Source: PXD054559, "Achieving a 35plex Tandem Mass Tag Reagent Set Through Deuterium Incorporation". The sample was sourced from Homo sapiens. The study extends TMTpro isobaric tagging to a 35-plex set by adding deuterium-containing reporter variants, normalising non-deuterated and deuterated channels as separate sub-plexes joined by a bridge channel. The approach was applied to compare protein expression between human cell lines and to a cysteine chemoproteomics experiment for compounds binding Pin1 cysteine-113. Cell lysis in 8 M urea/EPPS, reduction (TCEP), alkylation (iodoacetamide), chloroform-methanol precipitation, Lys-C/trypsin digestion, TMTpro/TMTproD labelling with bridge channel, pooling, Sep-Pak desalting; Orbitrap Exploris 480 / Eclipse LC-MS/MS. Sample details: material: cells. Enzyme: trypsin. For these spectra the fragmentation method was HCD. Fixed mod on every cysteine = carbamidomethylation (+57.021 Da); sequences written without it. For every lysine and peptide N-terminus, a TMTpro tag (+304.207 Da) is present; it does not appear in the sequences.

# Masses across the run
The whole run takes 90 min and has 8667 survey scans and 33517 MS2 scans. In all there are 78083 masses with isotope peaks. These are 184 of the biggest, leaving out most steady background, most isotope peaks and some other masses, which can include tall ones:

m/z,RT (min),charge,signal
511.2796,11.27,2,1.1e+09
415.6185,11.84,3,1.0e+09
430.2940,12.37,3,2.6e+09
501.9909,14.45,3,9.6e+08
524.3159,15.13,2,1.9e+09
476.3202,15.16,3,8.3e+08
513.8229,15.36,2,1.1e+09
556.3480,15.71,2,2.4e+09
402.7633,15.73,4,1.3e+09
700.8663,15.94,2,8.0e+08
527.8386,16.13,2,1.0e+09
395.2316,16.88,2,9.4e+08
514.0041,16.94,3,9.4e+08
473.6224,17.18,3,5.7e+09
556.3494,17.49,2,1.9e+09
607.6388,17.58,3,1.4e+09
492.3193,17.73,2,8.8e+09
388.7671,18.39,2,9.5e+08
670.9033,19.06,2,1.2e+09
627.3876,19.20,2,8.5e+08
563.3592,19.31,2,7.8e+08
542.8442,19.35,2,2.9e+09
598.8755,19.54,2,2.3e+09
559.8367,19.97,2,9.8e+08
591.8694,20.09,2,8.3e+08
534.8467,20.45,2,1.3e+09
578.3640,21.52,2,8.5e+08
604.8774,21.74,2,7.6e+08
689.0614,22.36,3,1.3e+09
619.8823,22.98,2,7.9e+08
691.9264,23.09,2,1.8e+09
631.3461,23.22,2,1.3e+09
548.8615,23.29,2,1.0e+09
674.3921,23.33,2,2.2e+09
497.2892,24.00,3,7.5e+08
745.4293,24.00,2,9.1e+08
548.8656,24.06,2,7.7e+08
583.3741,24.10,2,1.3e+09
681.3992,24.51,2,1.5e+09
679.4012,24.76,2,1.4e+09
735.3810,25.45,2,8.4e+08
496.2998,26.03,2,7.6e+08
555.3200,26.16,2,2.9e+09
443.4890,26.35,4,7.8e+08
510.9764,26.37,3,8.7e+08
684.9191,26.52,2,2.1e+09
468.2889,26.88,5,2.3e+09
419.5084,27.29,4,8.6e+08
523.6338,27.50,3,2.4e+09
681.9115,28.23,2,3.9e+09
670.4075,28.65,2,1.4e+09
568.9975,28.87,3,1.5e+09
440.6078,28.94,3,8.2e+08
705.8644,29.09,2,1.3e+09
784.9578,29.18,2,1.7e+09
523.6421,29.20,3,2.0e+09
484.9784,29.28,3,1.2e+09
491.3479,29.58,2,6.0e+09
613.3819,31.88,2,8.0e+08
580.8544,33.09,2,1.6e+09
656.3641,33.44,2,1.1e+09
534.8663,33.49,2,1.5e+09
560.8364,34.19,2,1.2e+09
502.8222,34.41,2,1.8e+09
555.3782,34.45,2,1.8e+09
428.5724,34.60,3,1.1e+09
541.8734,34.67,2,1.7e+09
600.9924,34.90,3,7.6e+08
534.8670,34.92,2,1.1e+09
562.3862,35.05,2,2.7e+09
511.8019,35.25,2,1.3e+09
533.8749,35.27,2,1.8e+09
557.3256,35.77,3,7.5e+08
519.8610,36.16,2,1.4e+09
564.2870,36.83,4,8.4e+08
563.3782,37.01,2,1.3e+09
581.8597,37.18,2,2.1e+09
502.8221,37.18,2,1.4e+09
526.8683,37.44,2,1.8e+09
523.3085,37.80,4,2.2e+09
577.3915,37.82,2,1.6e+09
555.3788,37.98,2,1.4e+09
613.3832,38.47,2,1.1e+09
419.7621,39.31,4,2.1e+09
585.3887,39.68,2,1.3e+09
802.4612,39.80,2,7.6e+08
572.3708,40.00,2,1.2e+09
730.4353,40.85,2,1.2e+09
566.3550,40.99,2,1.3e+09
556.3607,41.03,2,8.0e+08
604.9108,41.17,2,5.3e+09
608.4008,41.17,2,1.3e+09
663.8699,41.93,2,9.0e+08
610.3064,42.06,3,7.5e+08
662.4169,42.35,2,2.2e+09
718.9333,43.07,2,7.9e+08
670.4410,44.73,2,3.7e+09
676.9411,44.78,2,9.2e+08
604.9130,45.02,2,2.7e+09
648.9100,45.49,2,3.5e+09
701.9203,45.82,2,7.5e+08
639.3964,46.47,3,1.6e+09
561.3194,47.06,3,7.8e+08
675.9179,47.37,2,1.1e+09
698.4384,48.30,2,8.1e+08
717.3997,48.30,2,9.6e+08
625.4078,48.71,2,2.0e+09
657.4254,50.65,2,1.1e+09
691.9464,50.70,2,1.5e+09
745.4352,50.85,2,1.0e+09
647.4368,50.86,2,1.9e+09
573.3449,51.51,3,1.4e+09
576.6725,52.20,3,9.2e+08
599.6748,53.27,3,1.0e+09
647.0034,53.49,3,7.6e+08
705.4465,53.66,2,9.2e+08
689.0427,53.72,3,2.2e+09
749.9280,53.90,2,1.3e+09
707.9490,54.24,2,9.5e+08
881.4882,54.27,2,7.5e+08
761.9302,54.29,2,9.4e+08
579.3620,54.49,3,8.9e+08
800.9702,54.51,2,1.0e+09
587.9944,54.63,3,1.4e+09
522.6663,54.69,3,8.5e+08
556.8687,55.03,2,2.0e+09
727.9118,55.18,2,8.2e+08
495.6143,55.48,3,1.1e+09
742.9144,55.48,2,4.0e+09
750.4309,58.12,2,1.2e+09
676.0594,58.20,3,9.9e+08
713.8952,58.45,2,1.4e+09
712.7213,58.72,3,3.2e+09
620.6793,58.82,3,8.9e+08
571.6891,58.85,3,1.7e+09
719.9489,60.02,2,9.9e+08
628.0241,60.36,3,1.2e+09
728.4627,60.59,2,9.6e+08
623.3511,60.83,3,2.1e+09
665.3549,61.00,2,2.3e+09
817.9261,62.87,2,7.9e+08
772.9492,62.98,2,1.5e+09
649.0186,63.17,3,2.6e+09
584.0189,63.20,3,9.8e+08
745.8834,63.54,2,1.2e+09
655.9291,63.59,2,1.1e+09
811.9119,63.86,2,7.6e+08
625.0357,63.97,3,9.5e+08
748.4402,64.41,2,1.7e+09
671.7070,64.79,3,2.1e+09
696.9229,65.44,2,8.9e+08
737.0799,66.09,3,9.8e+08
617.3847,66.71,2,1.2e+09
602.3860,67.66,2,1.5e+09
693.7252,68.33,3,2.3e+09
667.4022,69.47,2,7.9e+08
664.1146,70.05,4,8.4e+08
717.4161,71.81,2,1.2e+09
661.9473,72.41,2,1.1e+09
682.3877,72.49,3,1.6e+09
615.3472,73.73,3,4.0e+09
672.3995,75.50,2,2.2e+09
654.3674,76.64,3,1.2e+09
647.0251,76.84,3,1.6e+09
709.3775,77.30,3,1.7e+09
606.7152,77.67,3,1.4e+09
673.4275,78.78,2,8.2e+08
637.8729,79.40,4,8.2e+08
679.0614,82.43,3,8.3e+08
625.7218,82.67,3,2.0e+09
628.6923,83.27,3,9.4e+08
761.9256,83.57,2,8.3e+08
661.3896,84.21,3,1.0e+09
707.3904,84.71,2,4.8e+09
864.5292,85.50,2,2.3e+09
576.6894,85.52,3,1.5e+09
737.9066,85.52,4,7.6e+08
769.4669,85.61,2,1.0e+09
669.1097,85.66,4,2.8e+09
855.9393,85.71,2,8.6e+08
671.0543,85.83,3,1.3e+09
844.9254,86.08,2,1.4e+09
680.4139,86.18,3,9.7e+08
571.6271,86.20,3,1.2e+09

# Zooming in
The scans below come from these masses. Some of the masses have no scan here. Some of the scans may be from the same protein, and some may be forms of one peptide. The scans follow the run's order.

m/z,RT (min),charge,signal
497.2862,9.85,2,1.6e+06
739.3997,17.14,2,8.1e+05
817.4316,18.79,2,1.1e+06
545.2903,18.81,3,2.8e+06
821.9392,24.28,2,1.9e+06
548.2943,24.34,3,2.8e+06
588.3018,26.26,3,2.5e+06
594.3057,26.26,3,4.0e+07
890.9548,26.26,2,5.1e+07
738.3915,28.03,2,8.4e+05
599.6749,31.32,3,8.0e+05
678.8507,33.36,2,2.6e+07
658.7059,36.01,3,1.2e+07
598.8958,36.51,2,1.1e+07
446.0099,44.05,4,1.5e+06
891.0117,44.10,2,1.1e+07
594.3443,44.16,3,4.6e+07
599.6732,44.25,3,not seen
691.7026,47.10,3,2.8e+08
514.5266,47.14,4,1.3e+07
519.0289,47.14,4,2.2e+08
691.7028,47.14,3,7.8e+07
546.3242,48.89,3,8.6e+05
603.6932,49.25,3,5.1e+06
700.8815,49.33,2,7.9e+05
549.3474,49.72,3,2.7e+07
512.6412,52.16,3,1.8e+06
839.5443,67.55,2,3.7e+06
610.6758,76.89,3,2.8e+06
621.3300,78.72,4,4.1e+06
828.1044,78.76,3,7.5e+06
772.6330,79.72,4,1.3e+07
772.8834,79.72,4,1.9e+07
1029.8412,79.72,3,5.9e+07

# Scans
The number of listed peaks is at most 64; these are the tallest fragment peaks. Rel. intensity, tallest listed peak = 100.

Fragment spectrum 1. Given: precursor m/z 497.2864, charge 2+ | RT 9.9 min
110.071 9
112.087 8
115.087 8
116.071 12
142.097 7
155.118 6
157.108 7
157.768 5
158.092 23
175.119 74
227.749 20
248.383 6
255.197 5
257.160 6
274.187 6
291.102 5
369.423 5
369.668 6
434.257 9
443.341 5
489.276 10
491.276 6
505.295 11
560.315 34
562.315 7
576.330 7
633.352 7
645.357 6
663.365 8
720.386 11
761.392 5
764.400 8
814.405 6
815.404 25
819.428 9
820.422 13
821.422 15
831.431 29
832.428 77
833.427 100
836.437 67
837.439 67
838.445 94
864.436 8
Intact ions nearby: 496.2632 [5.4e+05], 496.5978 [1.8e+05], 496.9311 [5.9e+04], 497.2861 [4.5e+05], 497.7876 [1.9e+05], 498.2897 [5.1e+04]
Assigned peaks:
ion	m/z
y1 +R	175.119
y2 +V	274.187
y5 +AGS	489.276
y6 +A	560.315
b1 +E	434.257
b2 +A	505.295
b3 +A	576.330
b4 +G	633.352
b5 +S	720.386
y1-H2O	157.108
y1-NH3	158.092
y2-NH3	257.160
imm. R-NH3	112.087
Sequence: EAAGSVR (0.85); none of these (0.15)
From: G patch domain-containing protein 4 (GPATCH4, Q5T3I0)

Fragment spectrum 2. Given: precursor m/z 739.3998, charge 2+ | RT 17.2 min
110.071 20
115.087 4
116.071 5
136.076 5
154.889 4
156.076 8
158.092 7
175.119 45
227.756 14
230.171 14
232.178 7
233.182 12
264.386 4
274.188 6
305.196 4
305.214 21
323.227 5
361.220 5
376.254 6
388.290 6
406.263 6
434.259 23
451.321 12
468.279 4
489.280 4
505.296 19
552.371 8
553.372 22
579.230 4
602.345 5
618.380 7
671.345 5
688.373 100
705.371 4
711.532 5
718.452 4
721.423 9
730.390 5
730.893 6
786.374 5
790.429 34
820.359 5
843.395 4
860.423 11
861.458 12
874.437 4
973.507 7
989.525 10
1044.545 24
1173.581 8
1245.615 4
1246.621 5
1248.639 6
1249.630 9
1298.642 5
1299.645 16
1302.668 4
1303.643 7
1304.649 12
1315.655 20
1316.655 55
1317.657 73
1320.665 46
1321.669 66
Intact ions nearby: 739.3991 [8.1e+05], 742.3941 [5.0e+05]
Assigned peaks:
ion	m/z
y1 +R	175.119
y2 +V	274.188
y3 +S	361.220
y4 +Q	489.280
y6 +AQ	688.373
y8 +GD	860.423
y9 +L	973.507
y10 +A	1044.545
b1 +E	434.259
b2 +A	505.296
b3 +L	618.380
b5 +GD	790.429
b6 +A	861.458
b7 +Q	989.525
y1-NH3	158.092
y6-NH3	671.345
y7-NH3	786.374
y8-NH3	843.395
a1	406.263
prec-H2O^2+	730.390
prec-NH3^2+	730.893
tag ion	305.214
Sequence: EALGDAQQSVR (0.99)
From: DnaJ homolog subfamily C member 7 (DNAJC7, Q99615)

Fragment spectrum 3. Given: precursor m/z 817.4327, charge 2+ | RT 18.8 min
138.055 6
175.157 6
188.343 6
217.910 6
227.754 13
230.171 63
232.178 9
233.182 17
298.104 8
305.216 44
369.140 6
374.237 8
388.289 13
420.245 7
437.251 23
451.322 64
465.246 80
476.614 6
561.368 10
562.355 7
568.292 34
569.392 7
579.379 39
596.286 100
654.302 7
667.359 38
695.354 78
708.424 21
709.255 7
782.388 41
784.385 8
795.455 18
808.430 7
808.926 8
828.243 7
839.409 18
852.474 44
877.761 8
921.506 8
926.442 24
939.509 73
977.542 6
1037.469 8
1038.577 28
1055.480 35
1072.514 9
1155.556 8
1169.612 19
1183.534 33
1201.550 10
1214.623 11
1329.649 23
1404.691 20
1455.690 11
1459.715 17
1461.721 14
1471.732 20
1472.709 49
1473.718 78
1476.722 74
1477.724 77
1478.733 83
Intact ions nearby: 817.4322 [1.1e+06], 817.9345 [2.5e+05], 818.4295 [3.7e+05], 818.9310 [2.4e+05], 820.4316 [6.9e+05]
Assigned peaks:
ion	m/z
y1 +K	451.322
y2 +Q	579.379
y3 +E	708.424
y4 +S	795.455
y5 +G	852.474
y6 +S	939.509
y7 +V	1038.577
y8 +M	1169.612
b1 +C	465.246
b2 +M	596.286
b3 +V	695.354
b4 +S	782.388
b5 +G	839.409
b6 +S	926.442
b7 +E	1055.480
b8 +Q	1183.534
y2-H2O	561.368
y2-NH3	562.355
y6-H2O	921.506
b7-H2O	1037.469
a1	437.251
a2	568.292
a3	667.359
a8	1155.556
prec-H2O^2+	808.430
tag ion	305.216
prec-H2O^2+ M+1	808.926
Sequence: CMVSGSEQK (0.99)
From: Cap-specific mRNA (nucleoside-2'-O-)-methyltransferase 1 (CMTR1, Q8N1G2)

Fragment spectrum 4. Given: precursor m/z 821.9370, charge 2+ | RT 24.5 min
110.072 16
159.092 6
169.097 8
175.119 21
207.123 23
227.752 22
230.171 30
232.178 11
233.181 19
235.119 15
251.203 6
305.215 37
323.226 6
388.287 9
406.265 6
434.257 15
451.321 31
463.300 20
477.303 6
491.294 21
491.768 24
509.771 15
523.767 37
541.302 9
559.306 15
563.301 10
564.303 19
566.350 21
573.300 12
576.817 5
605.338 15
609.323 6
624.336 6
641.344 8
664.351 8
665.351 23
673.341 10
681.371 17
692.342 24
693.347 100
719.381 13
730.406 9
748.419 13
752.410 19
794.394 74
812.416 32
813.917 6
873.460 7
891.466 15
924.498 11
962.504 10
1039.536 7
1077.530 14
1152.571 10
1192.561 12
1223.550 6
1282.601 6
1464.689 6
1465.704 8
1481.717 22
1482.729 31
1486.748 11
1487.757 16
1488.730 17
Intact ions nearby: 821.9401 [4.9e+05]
Assigned peaks:
ion	m/z
y1 +K	451.321
y2 +D	566.350
y3 +D	681.371
y4 +A	752.410
y6 +TA	924.498
b1 +W	491.294
b2 +N	605.338
b3 +N	719.381
b5 +TA	891.466
b6 +A	962.504
b7 +D	1077.530
b8 +D	1192.561
y3-NH3	664.351
b5-H2O	873.460
a1	463.300
imm. W	159.092
tag ion	305.215
Sequence: WNNTAADDK (0.99)
From: High mobility group protein B1 (HMGB1, P09429) (or a close relative)

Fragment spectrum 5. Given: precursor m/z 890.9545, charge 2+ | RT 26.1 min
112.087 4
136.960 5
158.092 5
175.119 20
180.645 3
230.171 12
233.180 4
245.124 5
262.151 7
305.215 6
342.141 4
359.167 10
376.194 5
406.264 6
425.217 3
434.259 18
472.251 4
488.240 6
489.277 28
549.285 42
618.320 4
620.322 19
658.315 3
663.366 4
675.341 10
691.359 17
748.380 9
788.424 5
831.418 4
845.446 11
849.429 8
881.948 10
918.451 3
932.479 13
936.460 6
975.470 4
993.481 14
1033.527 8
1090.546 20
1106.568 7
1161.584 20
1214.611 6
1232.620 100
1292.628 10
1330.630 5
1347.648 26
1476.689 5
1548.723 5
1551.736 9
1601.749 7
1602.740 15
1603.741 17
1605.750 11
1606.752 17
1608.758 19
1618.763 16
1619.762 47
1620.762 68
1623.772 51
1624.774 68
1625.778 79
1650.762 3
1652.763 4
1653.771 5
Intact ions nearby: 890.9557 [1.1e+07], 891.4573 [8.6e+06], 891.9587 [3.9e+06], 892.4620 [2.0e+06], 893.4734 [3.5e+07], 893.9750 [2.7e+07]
Assigned peaks:
ion	m/z
y1 +R	175.119
y2 +S	262.151
y3 +N	376.194
y4 +L	489.277
y5 +E	618.320
y6 +G	675.341
y7 +L	788.424
y8 +G	845.446
y9 +S	932.479
y10 +T	1033.527
y11 +G	1090.546
y12 +A	1161.584
y13 +A	1232.620
y14 +D	1347.648
b1 +E	434.259
b2 +D	549.285
b3 +A	620.322
b4 +A	691.359
b5 +G	748.380
b6 +T	849.429
b7 +S	936.460
b8 +G	993.481
b9 +L	1106.568
b11 +GE	1292.628
y1-NH3	158.092
y2-NH3	245.124
y3-NH3	359.167
y4-NH3	472.251
y6-NH3	658.315
y13-H2O	1214.611
y14-NH3	1330.630
b6-H2O	831.418
b7-H2O	918.451
b8-H2O	975.470
a1	406.264
a4	663.366
prec-H2O^2+	881.948
imm. R-NH3	112.087
tag ion	305.215
Sequence: EDAAGTSGLGELNSR (0.99)
From: G patch domain-containing protein 4 (GPATCH4, Q5T3I0)

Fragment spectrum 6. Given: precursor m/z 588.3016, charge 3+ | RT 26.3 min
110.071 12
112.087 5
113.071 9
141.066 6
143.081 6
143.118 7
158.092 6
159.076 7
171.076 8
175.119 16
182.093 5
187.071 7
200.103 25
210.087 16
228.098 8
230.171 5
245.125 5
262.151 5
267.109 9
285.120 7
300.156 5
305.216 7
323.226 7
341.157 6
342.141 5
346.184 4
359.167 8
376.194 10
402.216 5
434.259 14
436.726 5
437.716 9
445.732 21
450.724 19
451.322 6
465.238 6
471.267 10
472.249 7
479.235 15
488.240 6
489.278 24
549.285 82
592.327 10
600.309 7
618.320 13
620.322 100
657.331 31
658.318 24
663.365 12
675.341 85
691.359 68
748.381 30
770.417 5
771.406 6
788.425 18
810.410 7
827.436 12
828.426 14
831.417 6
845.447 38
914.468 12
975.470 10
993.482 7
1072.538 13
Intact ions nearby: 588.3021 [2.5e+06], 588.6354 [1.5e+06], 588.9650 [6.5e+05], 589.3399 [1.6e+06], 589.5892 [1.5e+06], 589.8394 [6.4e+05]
Relative to scan 5, the neutral mass is about 18.01 Da lighter. The peaks in common include scan 5's y1, y2, y3, y4, y5, y6, y7 and y8. Shifted by that mass: scan 5's b8 to 975.470, y9 to 914.468, y11 to 1072.538.
Assigned peaks:
ion	m/z
y1 +R	175.119
y2 +S	262.151
y3 +N	376.194
y4 +L	489.278
y5 +E	618.320
y6 +G	675.341
y7 +L	788.425
y8 +G	845.447
y9 +S[Dehydrated]	914.468
y11 +GT	1072.538
b1 +E	434.259
b2 +D	549.285
b3 +A	620.322
b4 +A	691.359
b5 +G	748.381
b8 +TS[Dehydrated]G	975.470
y1-NH3	158.092
y2-NH3	245.125
y3-NH3	359.167
y4-H2O	471.267
y4-NH3	472.249
y5-H2O	600.309
y6-H2O	657.331
y6-NH3	658.318
y7-H2O	770.417
y7-NH3	771.406
y8-H2O	827.436
y8-NH3	828.426
b6-H2O	831.417
a3	592.327
a4	663.365
internal-GT-H2O	141.066
internal-AA	143.081
internal-GT	159.076
internal-TS[Dehydrated]	171.076
internal-DA	187.071
internal-AAG	200.103
internal-GTS[Dehydrated]-H2O	210.087
internal-GTS[Dehydrated]	228.098
internal-GTS[Dehydrated]G	285.120
internal-LGE	300.156
imm. R-NH3	112.087
tag ion	305.216
Sequence: EDAAGTS[Dehydrated]GLGELNSR (0.55); EDAAGT[Dehydrated]SGLGELNSR (0.30); none of these (0.15)
The site of the modification is ambiguous.
From: G patch domain-containing protein 4 (GPATCH4, Q5T3I0)

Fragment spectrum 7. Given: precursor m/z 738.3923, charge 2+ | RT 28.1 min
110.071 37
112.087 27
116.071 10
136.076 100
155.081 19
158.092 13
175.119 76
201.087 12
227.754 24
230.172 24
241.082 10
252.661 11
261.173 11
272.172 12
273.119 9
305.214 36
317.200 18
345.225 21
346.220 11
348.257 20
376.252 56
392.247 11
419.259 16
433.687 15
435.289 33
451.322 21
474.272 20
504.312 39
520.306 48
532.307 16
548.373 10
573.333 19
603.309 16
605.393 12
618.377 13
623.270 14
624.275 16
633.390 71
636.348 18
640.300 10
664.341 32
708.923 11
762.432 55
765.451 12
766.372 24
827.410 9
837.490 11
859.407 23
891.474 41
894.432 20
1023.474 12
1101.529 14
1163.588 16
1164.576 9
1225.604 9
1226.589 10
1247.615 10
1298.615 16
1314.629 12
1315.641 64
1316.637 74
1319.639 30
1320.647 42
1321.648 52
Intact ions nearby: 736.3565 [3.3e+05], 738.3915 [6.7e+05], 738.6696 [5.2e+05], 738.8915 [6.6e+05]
Assigned peaks:
ion	m/z
y1 +R	175.119
y5	640.300
b1 +A	376.252
b3 +LE	618.377
b4 +F	765.451
y1-NH3	158.092
y5-NH3	623.270
a1	348.257
imm. H	110.071
imm. R-NH3	112.087
tag ion	305.214
Sequence: ALEFAPACHR (0.98)
From: DnaJ homolog subfamily C member 7 (DNAJC7, Q99615)

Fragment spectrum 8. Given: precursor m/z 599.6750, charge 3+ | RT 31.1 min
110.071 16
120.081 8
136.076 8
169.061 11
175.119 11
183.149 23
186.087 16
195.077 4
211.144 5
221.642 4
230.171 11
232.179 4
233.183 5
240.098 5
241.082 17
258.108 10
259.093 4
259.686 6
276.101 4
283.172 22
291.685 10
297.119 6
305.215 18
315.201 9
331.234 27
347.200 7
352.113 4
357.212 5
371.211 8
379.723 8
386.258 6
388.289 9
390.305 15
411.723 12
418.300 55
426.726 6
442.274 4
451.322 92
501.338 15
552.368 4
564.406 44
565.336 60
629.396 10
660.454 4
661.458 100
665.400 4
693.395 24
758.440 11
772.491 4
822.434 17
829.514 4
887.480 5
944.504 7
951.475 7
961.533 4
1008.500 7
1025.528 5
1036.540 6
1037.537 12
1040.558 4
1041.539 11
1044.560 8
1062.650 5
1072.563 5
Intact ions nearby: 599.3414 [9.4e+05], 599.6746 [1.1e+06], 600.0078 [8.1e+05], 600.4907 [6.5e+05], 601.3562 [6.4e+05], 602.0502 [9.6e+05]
Assigned peaks:
ion	m/z
y1 +K	451.322
y2 +L	564.406
y3 +P	661.458
y3^2+	331.234
b1 +I	418.300
b2 +M[Oxidation]	565.336
b3 +Q	693.395
b4 +E	822.434
b5 +E	951.475
b6 +G	1008.500
y4-NH3	772.491
y5-NH3	829.514
b2-CH4SO	501.338
b3-CH4SO	629.396
b4-CH4SO	758.440
b5-CH4SO	887.480
b6-CH4SO	944.504
b7-CH4SO	1072.563
a1	390.305
a3	665.400
internal-PL-CO	183.149
internal-GQ	186.087
internal-PL	211.144
internal-QE-H2O	240.098
internal-EE-H2O	241.082
internal-QE	258.108
internal-EE	259.093
internal-M[Oxidation]Q	276.101
tag ion	305.215
Sequence: IM[Oxidation]QEEGQPLK (0.99)
From: PAT complex subunit CCDC47 (CCDC47, Q96A33)

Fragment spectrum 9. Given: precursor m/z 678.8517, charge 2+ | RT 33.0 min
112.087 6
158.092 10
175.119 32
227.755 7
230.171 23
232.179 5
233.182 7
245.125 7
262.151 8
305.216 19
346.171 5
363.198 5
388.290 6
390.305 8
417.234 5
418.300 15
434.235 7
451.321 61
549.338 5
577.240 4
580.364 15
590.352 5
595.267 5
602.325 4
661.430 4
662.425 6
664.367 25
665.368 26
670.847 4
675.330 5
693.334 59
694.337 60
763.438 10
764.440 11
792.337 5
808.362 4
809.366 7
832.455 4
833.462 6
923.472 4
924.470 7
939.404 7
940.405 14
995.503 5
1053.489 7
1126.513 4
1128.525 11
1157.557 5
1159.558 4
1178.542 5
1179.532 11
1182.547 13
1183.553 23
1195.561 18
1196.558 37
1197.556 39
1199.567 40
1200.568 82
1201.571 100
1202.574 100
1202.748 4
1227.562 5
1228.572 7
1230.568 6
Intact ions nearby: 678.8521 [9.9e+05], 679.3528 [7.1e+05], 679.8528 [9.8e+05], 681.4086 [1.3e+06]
Assigned peaks:
ion	m/z
y1 +R	175.119
y2 +S	262.151
y3 +T	363.198
y4 +A	434.235
y6 +VC	693.334
y7 +D	808.362
y8 +M	939.404
b1 +L	418.300
b2 +M	549.338
b3 +D	664.367
b4 +V	763.438
b5 +C	923.472
y1-NH3	158.092
y2-NH3	245.125
y3-NH3	346.171
y5-NH3	577.240
y6-H2O	675.330
a1	390.305
imm. R-NH3	112.087
tag ion	305.216
Sequence: LMDVCATSR (0.99)
From: Cyclin-dependent kinase 4 (CDK4, P11802)

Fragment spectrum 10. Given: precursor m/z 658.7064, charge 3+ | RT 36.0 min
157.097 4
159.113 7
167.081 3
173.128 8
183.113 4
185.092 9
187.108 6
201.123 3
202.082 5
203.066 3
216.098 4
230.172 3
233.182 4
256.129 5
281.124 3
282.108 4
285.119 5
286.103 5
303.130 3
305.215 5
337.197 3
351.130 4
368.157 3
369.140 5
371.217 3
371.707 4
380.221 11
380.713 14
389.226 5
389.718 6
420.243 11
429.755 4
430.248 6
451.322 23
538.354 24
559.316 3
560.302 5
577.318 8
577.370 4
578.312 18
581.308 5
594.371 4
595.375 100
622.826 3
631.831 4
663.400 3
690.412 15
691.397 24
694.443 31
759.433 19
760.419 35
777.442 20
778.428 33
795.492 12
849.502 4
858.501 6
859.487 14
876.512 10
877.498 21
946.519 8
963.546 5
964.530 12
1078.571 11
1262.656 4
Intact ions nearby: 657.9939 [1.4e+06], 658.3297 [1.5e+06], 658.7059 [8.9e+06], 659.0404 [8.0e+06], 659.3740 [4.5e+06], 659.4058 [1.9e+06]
Assigned peaks:
ion	m/z
y1 +K	451.322
y2 +S	538.354
y3 +G	595.375
y4 +V	694.443
y5 +T	795.492
y13^2+	778.428
b4	690.412
b5 +S	777.442
b6 +V	876.512
b7 +S	963.546
b8 +D	1078.571
y3-H2O	577.370
b3-H2O	559.316
b3-NH3	560.302
b5-H2O	759.433
b5-NH3	760.419
b6-H2O	858.501
b6-NH3	859.487
b7-NH3	946.519
b10-H2O	1262.656
internal-VG	157.097
internal-SV-CO	159.113
internal-LS-CO	173.128
internal-LS-H2O	183.113
internal-SV	187.108
internal-LS	201.123
internal-SD	203.066
tag ion	305.215
Sequence: NGTLSVSDTTVGSK (0.99)
From: Nucleolar protein 10 (NOL10, Q9BSC4)

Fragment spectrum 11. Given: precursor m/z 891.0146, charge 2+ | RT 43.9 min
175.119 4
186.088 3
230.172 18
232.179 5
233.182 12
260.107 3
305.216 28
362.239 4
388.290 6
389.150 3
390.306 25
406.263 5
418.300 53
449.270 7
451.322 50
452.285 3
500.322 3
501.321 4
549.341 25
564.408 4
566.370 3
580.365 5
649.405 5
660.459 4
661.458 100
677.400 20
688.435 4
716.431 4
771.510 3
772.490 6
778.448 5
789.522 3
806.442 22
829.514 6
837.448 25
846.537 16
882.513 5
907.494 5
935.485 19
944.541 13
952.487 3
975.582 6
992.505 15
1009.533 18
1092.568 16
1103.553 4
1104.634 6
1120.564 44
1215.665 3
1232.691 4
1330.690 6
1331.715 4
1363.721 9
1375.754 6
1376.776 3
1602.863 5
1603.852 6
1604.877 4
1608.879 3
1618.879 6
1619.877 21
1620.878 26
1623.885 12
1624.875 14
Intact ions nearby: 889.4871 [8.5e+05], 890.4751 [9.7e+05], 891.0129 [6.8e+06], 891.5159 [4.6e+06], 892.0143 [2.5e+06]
Compared with scan 8, this peptide measures about 15.99 Da lighter. Shared peaks include that scan's b1, y1, y2 and y3. Shifted by that mass: scan 8's b2 to 549.341, b3 to 677.400, b4 to 806.442, b5 to 935.485, b6 to 992.505.
Assigned peaks:
ion	m/z
y1 +K	451.322
y2 +L	564.408
y3 +P	661.458
y4 +Q	789.522
y5 +G	846.537
y6 +E	975.582
y7 +E	1104.634
y8 +Q	1232.691
y9 +M	1363.721
b1 +I	418.300
b2 +M	549.341
b3 +Q	677.400
b4 +E	806.442
b5 +E	935.485
b6 +G	992.505
b7 +Q	1120.564
b9 +PL	1330.690
y4-H2O	771.510
y4-NH3	772.490
y5-NH3	829.514
y8-NH3	1215.665
a1	390.306
a3	649.405
a4	778.448
a5	907.494
a7	1092.568
internal-GQ	186.088
internal-MQ	260.107
internal-MQE	389.150
tag ion	305.216
Sequence: IMQEEGQPLK (0.99)
From: PAT complex subunit CCDC47 (CCDC47, Q96A33)

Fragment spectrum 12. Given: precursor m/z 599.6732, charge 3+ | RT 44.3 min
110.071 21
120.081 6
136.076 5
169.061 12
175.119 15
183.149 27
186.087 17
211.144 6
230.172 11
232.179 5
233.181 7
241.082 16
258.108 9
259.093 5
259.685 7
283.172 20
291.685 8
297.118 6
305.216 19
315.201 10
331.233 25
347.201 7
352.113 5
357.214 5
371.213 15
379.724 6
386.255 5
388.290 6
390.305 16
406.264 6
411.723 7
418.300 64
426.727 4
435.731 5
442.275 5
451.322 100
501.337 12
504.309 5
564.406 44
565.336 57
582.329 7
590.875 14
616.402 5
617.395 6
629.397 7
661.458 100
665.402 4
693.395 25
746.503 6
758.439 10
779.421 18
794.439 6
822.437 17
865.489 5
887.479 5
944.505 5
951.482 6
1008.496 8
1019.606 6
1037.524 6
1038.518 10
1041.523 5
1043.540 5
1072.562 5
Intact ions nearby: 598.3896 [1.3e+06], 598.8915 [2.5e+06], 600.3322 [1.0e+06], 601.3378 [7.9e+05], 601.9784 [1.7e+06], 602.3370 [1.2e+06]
The same precursor as scan 8, but 13 min later. Recurring here: that scan's b3, b4, b5, b6, y1, y2, y3 and y3^2+.
Assigned peaks:
ion	m/z
y1 +K	451.322
y2 +L	564.406
y3 +P	661.458
y3^2+	331.233
b1 +I	418.300
b2 +M[Oxidation]	565.336
b3 +Q	693.395
b4 +E	822.437
b5 +E	951.482
b6 +G	1008.496
b2-CH4SO	501.337
b3-CH4SO	629.397
b4-CH4SO	758.439
b5-CH4SO	887.479
b6-CH4SO	944.505
b7-CH4SO	1072.562
a1	390.305
a3	665.402
a4	794.439
internal-PL-CO	183.149
internal-GQ	186.087
internal-PL	211.144
internal-EE-H2O	241.082
internal-QE	258.108
internal-EE	259.093
tag ion	305.216
Sequence: IM[Oxidation]QEEGQPLK (0.99)
From: PAT complex subunit CCDC47 (CCDC47, Q96A33)

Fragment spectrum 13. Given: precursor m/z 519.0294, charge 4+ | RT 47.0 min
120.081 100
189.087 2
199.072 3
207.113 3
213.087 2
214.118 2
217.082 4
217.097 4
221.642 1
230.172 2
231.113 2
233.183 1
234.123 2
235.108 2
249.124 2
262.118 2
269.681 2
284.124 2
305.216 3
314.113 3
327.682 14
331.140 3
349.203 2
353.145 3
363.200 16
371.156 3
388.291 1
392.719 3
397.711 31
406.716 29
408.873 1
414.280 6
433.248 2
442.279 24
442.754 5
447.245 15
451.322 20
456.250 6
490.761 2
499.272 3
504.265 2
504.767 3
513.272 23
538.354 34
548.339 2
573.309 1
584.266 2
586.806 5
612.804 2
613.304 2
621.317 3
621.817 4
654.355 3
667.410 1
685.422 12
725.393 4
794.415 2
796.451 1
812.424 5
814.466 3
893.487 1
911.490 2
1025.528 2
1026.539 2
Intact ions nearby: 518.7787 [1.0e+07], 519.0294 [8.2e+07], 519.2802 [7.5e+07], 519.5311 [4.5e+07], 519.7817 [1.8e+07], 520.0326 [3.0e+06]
Assigned peaks:
ion	m/z
y1 +K	451.322
y2 +S	538.354
y2^2+	269.681
y3 +F	685.422
y4 +E	814.466
b1 +H	442.279
b1^2+	221.642
b3 +PD	654.355
b3^2+	327.682
b4 +A	725.393
b4^2+	363.200
b5 +S	812.424
b5^2+	406.716
b6 +V	911.490
b6^2+	456.250
b7 +N	1025.528
b7^2+	513.272
b8^2+ +F	586.806
y3-H2O	667.410
y4-H2O	796.451
b5-H2O	794.415
b5-H2O^2+	397.711
b6-H2O	893.487
b6-H2O^2+	447.245
b7-H2O^2+	504.265
b9-H2O^2+	621.317
a1	414.280
internal-SE-CO	189.087
internal-SE-H2O	199.072
internal-FS-CO	207.113
internal-PD	213.087
internal-VN	214.118
internal-SE	217.082
internal-FS-H2O	217.097
internal-NF-CO	234.123
internal-FS	235.108
internal-NF	262.118
internal-PDA	284.124
internal-PDAS	371.156
internal-PDASVN	584.266
imm. F	120.081
tag ion	305.216
b7 M+1	1026.539
Sequence: HPDASVNFSEFSK (0.99)
From: High mobility group protein B1 (HMGB1, P09429)

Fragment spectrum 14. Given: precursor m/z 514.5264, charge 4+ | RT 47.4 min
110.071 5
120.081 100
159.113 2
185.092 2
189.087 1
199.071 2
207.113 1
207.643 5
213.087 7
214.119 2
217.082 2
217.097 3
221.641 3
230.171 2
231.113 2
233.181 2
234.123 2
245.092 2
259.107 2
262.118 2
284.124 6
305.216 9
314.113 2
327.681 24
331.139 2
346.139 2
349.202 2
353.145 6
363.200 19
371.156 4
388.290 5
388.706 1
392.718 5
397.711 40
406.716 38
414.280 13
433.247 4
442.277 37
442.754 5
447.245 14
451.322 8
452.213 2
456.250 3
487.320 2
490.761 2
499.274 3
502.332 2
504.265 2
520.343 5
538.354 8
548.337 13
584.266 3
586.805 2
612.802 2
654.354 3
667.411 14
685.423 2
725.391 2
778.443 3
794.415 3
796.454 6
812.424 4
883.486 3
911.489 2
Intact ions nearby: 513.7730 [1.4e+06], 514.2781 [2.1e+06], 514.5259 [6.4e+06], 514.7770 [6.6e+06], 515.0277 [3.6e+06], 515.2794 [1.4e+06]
Assigned peaks: none made
Sequence: no reliable match

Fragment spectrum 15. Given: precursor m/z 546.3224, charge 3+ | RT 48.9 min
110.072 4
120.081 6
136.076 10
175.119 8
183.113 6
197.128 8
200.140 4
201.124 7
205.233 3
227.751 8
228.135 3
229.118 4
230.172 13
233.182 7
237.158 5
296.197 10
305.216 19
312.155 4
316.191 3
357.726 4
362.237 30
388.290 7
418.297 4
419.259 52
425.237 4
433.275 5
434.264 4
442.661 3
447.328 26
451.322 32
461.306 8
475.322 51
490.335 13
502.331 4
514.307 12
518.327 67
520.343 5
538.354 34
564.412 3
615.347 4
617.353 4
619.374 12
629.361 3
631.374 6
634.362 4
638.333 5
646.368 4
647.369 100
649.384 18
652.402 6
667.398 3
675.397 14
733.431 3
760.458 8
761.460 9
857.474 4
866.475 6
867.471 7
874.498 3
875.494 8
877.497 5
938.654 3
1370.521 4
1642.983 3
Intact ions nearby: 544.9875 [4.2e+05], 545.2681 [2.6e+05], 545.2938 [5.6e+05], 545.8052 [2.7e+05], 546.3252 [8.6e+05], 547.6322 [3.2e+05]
Assigned peaks: none made
Sequence: unidentified

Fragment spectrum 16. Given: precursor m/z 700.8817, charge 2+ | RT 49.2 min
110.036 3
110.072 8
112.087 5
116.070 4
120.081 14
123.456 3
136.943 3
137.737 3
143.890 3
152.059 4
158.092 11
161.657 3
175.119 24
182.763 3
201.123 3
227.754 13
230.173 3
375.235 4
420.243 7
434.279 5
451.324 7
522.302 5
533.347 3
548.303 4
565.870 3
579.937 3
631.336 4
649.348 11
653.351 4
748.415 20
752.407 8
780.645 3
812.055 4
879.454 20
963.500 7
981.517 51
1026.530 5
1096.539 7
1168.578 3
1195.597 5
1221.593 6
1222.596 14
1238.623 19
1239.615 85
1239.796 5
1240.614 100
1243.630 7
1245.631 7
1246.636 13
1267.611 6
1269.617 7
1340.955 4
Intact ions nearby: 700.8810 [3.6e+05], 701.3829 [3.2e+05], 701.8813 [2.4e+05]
Assigned peaks:
ion	m/z
y1 +R	175.119
y3 +LS	375.235
y4 +F	522.302
y5 +M	653.351
y6 +V	752.407
y8 +QT	981.517
b1 +D	420.243
b2 +Q	548.303
b3 +T	649.348
b4 +V	748.415
b5 +M	879.454
b6 +F	1026.530
y1-NH3	158.092
y8-H2O	963.500
b3-H2O	631.336
imm. R-NH3	112.087
imm. F	120.081
Sequence: DQTVMFLSR (0.99)
From: Nuclear receptor subfamily 1 group D member 1 (NR1D1, P20393)

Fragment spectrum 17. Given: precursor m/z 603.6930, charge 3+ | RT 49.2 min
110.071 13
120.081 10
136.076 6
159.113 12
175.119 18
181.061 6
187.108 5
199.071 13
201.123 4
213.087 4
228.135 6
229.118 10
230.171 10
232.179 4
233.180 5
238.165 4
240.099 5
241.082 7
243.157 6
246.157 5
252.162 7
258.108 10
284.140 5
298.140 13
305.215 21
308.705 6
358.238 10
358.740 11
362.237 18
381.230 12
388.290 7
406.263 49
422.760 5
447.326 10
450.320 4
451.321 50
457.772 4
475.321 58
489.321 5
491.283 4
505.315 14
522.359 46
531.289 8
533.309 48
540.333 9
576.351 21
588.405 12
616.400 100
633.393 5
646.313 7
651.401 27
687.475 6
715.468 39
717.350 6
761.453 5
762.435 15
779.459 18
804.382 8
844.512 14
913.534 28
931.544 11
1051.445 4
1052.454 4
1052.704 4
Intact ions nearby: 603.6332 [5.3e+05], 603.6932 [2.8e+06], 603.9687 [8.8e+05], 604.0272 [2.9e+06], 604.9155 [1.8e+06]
Assigned peaks:
ion	m/z
y1 +K	451.321
y2 +A	522.359
y3 +E	651.401
y4 +Q	779.459
b1 +T	406.263
b3 +PL	616.400
b4 +V	715.468
b5 +E	844.512
b6 +S	931.544
y3-H2O	633.393
y4-H2O	761.453
y4-NH3	762.435
y4-H2O^2+	381.230
b6-H2O	913.534
a2	475.321
a3	588.405
a4	687.475
internal-SV-CO	159.113
internal-SV	187.108
internal-VE-CO	201.123
internal-VQ	228.135
internal-VE	229.118
internal-QE-H2O	240.099
internal-QE	258.108
tag ion	305.215
Sequence: TPLVESVQEAK (0.99)
From: DNA annealing helicase and endonuclease ZRANB3 (ZRANB3, Q5FWF4)

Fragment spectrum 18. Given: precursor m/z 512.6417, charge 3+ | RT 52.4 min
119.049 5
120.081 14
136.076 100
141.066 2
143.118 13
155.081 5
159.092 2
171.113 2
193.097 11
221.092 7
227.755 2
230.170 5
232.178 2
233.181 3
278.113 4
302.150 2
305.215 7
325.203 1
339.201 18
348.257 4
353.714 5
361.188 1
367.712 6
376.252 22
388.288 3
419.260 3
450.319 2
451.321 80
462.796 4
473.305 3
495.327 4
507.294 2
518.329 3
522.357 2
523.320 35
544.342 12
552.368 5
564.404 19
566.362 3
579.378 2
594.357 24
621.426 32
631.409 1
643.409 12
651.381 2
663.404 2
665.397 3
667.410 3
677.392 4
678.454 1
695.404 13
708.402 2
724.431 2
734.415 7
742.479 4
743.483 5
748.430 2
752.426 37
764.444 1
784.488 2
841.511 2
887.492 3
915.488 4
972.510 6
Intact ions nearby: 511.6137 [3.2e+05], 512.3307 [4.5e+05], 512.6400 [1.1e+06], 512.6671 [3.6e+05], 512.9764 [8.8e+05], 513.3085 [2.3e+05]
Assigned peaks:
ion	m/z
y1 +K	451.321
y2 +L	564.404
y3 +G	621.426
y4 +Y	784.488
y5 +G	841.511
b1 +A	376.252
b2 +F	523.320
b3 +A	594.357
b4 +T	695.404
b5 +G	752.426
b6 +Y	915.488
b7 +G	972.510
b4-H2O	677.392
b5-H2O	734.415
a1	348.257
a2	495.327
a3	566.362
a4	667.410
a5	724.431
a6	887.492
internal-GL-CO	143.118
internal-GL	171.113
internal-GY-CO	193.097
internal-GY	221.092
internal-GYG	278.113
imm. F	120.081
imm. Y	136.076
tag ion	305.215
Sequence: AFATGYGLK (0.99)
From: Zinc finger protein 143 (ZNF143, P52747) (or a close relative)

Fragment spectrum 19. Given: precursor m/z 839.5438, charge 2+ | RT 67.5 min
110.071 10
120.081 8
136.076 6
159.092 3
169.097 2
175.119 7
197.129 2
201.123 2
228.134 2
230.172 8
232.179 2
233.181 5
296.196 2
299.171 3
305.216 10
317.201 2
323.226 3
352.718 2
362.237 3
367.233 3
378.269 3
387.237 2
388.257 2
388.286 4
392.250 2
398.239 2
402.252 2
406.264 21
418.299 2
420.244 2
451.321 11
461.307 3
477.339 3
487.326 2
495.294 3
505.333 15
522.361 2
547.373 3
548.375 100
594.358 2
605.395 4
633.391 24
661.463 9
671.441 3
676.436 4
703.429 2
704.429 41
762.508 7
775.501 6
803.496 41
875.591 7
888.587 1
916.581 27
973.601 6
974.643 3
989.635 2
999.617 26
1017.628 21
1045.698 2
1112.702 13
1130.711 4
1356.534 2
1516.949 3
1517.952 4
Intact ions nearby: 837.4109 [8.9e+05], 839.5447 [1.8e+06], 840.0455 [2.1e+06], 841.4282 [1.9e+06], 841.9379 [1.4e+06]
Assigned peaks:
ion	m/z
y1 +K	451.321
y2 +P	548.375
y3 +I	661.463
y4 +T	762.508
y5 +L	875.591
y7 +AV	1045.698
b1 +T	406.264
b2 +V	505.333
b3 +Q	633.391
b4 +A	704.429
b5 +V	803.496
b6 +L	916.581
b7 +T	1017.628
b8 +I	1130.711
b2-H2O	487.326
b7-H2O	999.617
b8-H2O	1112.702
a1	378.269
a2	477.339
a3	605.395
a4	676.436
a5	775.501
a6	888.587
a7	989.635
internal-VQ	228.134
internal-VQA	299.171
internal-VQAV	398.239
tag ion	305.216
Sequence: TVQAVLTIPK (0.99)
From: Pigment epithelium-derived factor (SERPINF1, Q95121, Bos taurus), a common contaminant

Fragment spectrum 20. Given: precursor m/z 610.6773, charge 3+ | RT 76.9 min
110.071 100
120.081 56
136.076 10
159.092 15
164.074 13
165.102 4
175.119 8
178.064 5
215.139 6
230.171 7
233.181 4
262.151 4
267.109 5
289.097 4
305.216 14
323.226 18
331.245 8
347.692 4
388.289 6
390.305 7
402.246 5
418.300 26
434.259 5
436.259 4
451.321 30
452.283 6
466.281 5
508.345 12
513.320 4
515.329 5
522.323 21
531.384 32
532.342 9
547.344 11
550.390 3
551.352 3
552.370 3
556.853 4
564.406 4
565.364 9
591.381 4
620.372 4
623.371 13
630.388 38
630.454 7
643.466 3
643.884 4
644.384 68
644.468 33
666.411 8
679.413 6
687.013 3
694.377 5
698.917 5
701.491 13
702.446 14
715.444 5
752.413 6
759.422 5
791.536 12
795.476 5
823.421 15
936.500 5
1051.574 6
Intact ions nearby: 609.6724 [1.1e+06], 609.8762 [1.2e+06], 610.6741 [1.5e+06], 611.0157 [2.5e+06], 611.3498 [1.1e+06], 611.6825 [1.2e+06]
Assigned peaks:
ion	m/z
y1 +K	451.321
y2 +T	552.370
y4 +WG	795.476
b1 +E	434.259
b2 +L	547.344
b3 +M[Oxidation]	694.377
b4 +E	823.421
b5 +L	936.500
y3-H2O	591.381
b4-CH4SO	759.422
imm. W	159.092
tag ion	305.216
Sequence: ELM[Oxidation]ELVWGTK (0.90)
From: Ubiquitin carboxyl-terminal hydrolase MINDY-3 (MINDY3, Q9H8M7)

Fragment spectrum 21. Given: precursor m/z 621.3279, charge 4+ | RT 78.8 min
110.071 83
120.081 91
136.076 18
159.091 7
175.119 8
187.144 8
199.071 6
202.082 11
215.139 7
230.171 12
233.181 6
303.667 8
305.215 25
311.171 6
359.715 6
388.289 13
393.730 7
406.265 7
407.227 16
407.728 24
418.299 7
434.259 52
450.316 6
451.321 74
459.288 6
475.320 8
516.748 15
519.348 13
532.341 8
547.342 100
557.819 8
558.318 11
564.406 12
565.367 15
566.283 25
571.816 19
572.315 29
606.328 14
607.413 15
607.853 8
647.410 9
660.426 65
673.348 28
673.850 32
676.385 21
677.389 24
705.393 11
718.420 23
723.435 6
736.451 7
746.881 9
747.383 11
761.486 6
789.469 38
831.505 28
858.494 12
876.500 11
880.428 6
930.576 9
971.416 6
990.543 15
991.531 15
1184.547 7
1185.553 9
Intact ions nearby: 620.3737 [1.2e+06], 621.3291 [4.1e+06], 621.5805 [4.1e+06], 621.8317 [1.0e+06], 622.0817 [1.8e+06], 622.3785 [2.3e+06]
Assigned peaks:
ion	m/z
y1 +K	451.321
y2 +N	565.367
y4 +GT	723.435
y7^2+ +GDD[Cation:Na]	516.748
y8^2+ +V	566.283
y10^2+ +TL	673.348
y11^2+ +F	746.881
b1 +E	434.259
b2 +L	547.342
b3 +L	660.426
b4 +E	789.469
b5 +S	876.500
b6 +N	990.543
b5-H2O	858.494
a1	406.265
a2	519.348
internal-TL-CO	187.144
internal-SN	202.082
internal-TL	215.139
imm. F	120.081
tag ion	305.215
y10^2+ M+1	673.850
y11^2+ M+1	747.383
Sequence: ELLESNFTLVGDDGTNK with a sodium ion in place of a proton (+21.982 Da); the site is not settled (0.90)
From: PAT complex subunit CCDC47 (CCDC47, Q96A33)

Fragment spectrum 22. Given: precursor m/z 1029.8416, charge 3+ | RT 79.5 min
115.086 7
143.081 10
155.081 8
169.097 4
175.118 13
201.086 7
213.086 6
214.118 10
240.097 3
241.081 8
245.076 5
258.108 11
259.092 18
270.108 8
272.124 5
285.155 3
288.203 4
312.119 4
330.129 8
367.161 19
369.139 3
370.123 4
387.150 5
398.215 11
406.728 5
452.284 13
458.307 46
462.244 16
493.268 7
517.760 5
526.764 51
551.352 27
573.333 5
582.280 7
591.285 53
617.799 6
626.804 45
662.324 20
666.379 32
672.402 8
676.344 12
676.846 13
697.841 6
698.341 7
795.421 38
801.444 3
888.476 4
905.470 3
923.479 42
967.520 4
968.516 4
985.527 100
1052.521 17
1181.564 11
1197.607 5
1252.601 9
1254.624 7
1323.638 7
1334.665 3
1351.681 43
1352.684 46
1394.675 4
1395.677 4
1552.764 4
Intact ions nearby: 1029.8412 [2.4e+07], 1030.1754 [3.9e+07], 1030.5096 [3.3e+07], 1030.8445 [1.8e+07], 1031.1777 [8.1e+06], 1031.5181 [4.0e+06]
Assigned peaks:
ion	m/z
y1 +R	175.118
y2 +L	288.203
y4 +GL	458.307
y5 +D	573.333
y6 +V	672.402
y7 +E	801.444
y8 +S	888.476
y9 +P	985.527
y9^2+	493.268
y11 +PD	1197.607
y12 +G	1254.624
y13 +P	1351.681
y13^2+	676.344
b1 +F	452.284
b2 +V	551.352
b3 +D	666.379
b4 +E	795.421
b5 +Q	923.479
b6 +E	1052.521
b7 +E	1181.564
b8 +A	1252.601
b9 +A	1323.638
b10 +A	1394.675
y9-H2O	967.520
y13-NH3	1334.665
b5-H2O	905.470
internal-AA-CO	115.086
internal-AA	143.081
internal-PG	155.081
internal-EA	201.086
internal-PD	213.086
internal-AAA	214.118
internal-EQ-H2O	240.097
internal-EE-H2O	241.081
internal-DE	245.076
internal-EQ	258.108
internal-EE	259.092
internal-GPD	270.108
internal-EAA	272.124
internal-AAAA	285.155
internal-EEA-H2O	312.119
internal-EEA	330.129
internal-PGPD	367.161
internal-EQE-H2O	369.139
internal-EQE	387.150
y13^2+ M+1	676.846
y9-H2O M+1	968.516
y13 M+1	1352.684
b10 M+1	1395.677
Sequence: FVDEQEEAAAAAAEPGPDPSEVDGLLR (0.99)
From: Actin-related protein 2/3 complex subunit 5-like protein (ARPC5L, Q9BPX5)

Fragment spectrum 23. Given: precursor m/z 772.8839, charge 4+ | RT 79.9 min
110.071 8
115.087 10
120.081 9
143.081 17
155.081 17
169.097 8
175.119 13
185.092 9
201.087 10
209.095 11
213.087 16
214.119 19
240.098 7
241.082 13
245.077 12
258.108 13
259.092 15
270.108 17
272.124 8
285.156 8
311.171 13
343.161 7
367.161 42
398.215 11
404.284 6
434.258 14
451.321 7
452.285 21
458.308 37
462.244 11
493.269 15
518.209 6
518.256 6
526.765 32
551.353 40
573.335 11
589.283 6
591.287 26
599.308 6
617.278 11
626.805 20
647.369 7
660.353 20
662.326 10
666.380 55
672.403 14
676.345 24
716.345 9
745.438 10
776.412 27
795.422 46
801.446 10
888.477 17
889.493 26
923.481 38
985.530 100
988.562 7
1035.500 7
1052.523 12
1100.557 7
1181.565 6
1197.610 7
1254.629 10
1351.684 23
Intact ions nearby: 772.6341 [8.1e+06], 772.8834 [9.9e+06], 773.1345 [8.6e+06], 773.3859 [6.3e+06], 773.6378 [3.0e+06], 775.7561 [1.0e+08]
Assigned peaks:
ion	m/z
y1 +R	175.119
y4 +GLL	458.308
y5 +D	573.335
y6 +V	672.403
y7 +E	801.446
y8 +S	888.477
y9 +P	985.530
y9^2+	493.269
y10 +D	1100.557
y11 +P	1197.610
y11^2+	599.308
y12 +G	1254.629
y13 +P	1351.684
y13^2+	676.345
b1 +F	452.285
b2 +V	551.353
b3 +D	666.380
b4 +E	795.422
b5 +Q	923.481
b6 +E	1052.523
b7 +E	1181.565
b6-NH3	1035.500
internal-AA-CO	115.087
internal-AA	143.081
internal-PG	155.081
internal-PS	185.092
internal-EA	201.087
internal-PD	213.087
internal-AAA	214.119
internal-EQ-H2O	240.098
internal-EE-H2O	241.082
internal-DE	245.077
internal-EQ	258.108
internal-EE	259.092
internal-GPD	270.108
internal-EAA	272.124
internal-AAAA	285.156
internal-EAAA	343.161
internal-PGPD	367.161
imm. F	120.081
Sequence: FVDEQEEAAAAAAEPGPDPSEVDGLLR at M+1 (0.99)
From: Actin-related protein 2/3 complex subunit 5-like protein (ARPC5L, Q9BPX5)

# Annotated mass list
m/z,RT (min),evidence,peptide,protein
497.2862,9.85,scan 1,EAAGSVR,GPATCH4
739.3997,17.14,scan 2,EALGDAQQSVR,DNAJC7
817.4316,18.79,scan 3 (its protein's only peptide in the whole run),CMVSGSEQK,CMTR1 (rests on one peptide)
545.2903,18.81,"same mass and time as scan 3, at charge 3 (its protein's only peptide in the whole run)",CMVSGSEQK,CMTR1 (rests on one peptide)
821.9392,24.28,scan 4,WNNTAADDK,HMGB1 (or a close relative)
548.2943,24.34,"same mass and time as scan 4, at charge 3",WNNTAADDK,HMGB1 (or a close relative)
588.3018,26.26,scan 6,EDAAGTS[Dehydrated]GLGELNSR (site uncertain),GPATCH4
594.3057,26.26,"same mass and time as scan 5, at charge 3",EDAAGTSGLGELNSR,GPATCH4
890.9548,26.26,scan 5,EDAAGTSGLGELNSR,GPATCH4
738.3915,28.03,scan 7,ALEFAPACHR,DNAJC7
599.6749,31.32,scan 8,IM[Oxidation]QEEGQPLK,CCDC47
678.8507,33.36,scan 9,LMDVCATSR,CDK4
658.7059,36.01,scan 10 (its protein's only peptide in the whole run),NGTLSVSDTTVGSK,NOL10 (rests on one peptide)
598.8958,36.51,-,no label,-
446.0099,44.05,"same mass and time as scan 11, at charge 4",IMQEEGQPLK,CCDC47
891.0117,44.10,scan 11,IMQEEGQPLK,CCDC47
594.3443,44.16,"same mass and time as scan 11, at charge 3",IMQEEGQPLK,CCDC47
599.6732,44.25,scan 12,IM[Oxidation]QEEGQPLK,CCDC47
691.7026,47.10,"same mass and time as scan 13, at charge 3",HPDASVNFSEFSK,HMGB1
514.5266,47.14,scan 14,no label,-
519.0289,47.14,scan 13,HPDASVNFSEFSK,HMGB1
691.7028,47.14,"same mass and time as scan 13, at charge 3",HPDASVNFSEFSK,HMGB1
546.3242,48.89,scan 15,no label,-
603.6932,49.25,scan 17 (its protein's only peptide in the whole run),TPLVESVQEAK,ZRANB3 (rests on one peptide)
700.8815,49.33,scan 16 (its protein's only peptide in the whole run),DQTVMFLSR,NR1D1 (rests on one peptide)
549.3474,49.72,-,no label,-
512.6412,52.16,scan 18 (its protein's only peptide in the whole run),AFATGYGLK,ZNF143 (or a close relative) (rests on one peptide)
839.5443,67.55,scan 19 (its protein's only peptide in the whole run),TVQAVLTIPK,"SERPINF1 of Bos taurus, a contaminant (rests on one peptide)"
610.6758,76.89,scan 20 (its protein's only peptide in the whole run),ELM[Oxidation]ELVWGTK,MINDY3 (rests on one peptide)
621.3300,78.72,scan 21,ELLESNFTLVGDDGTNK + a sodium ion in place of a proton (+21.982 Da) (site open),CCDC47
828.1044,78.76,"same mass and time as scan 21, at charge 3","ELLESNFTLVGDDGTNK and a sodium ion in place of a proton (+21.982 Da), position not fixed by the fragments",CCDC47
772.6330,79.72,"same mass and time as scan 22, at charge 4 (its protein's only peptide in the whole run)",FVDEQEEAAAAAAEPGPDPSEVDGLLR,ARPC5L (rests on one peptide)
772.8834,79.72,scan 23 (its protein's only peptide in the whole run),FVDEQEEAAAAAAEPGPDPSEVDGLLR at M+1,ARPC5L (rests on one peptide)
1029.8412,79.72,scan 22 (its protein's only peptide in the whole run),FVDEQEEAAAAAAEPGPDPSEVDGLLR,ARPC5L (rests on one peptide)

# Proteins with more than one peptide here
- Scans 1, 5 and 6: 2 peptides of G patch domain-containing protein 4 (GPATCH4, Q5T3I0). These scans cover residues 266-280 and 314-320 of its 446 residues.
- Scans 2 and 7: 2 peptides of DnaJ homolog subfamily C member 7 (DNAJC7, Q99615). These scans cover residues 80-90 and 168-177 of its 494 residues.
- Scans 4 and 13: 2 peptides of High mobility group protein B1 (HMGB1, P09429). These scans cover residues 31-43 and 133-141 of its 215 residues. 1 of the peptides could also come from a close relative.
- Scans 8, 11, 12 and 21: 2 peptides of PAT complex subunit CCDC47 (CCDC47, Q96A33). These scans cover residues 173-189 and 342-351 of its 483 residues.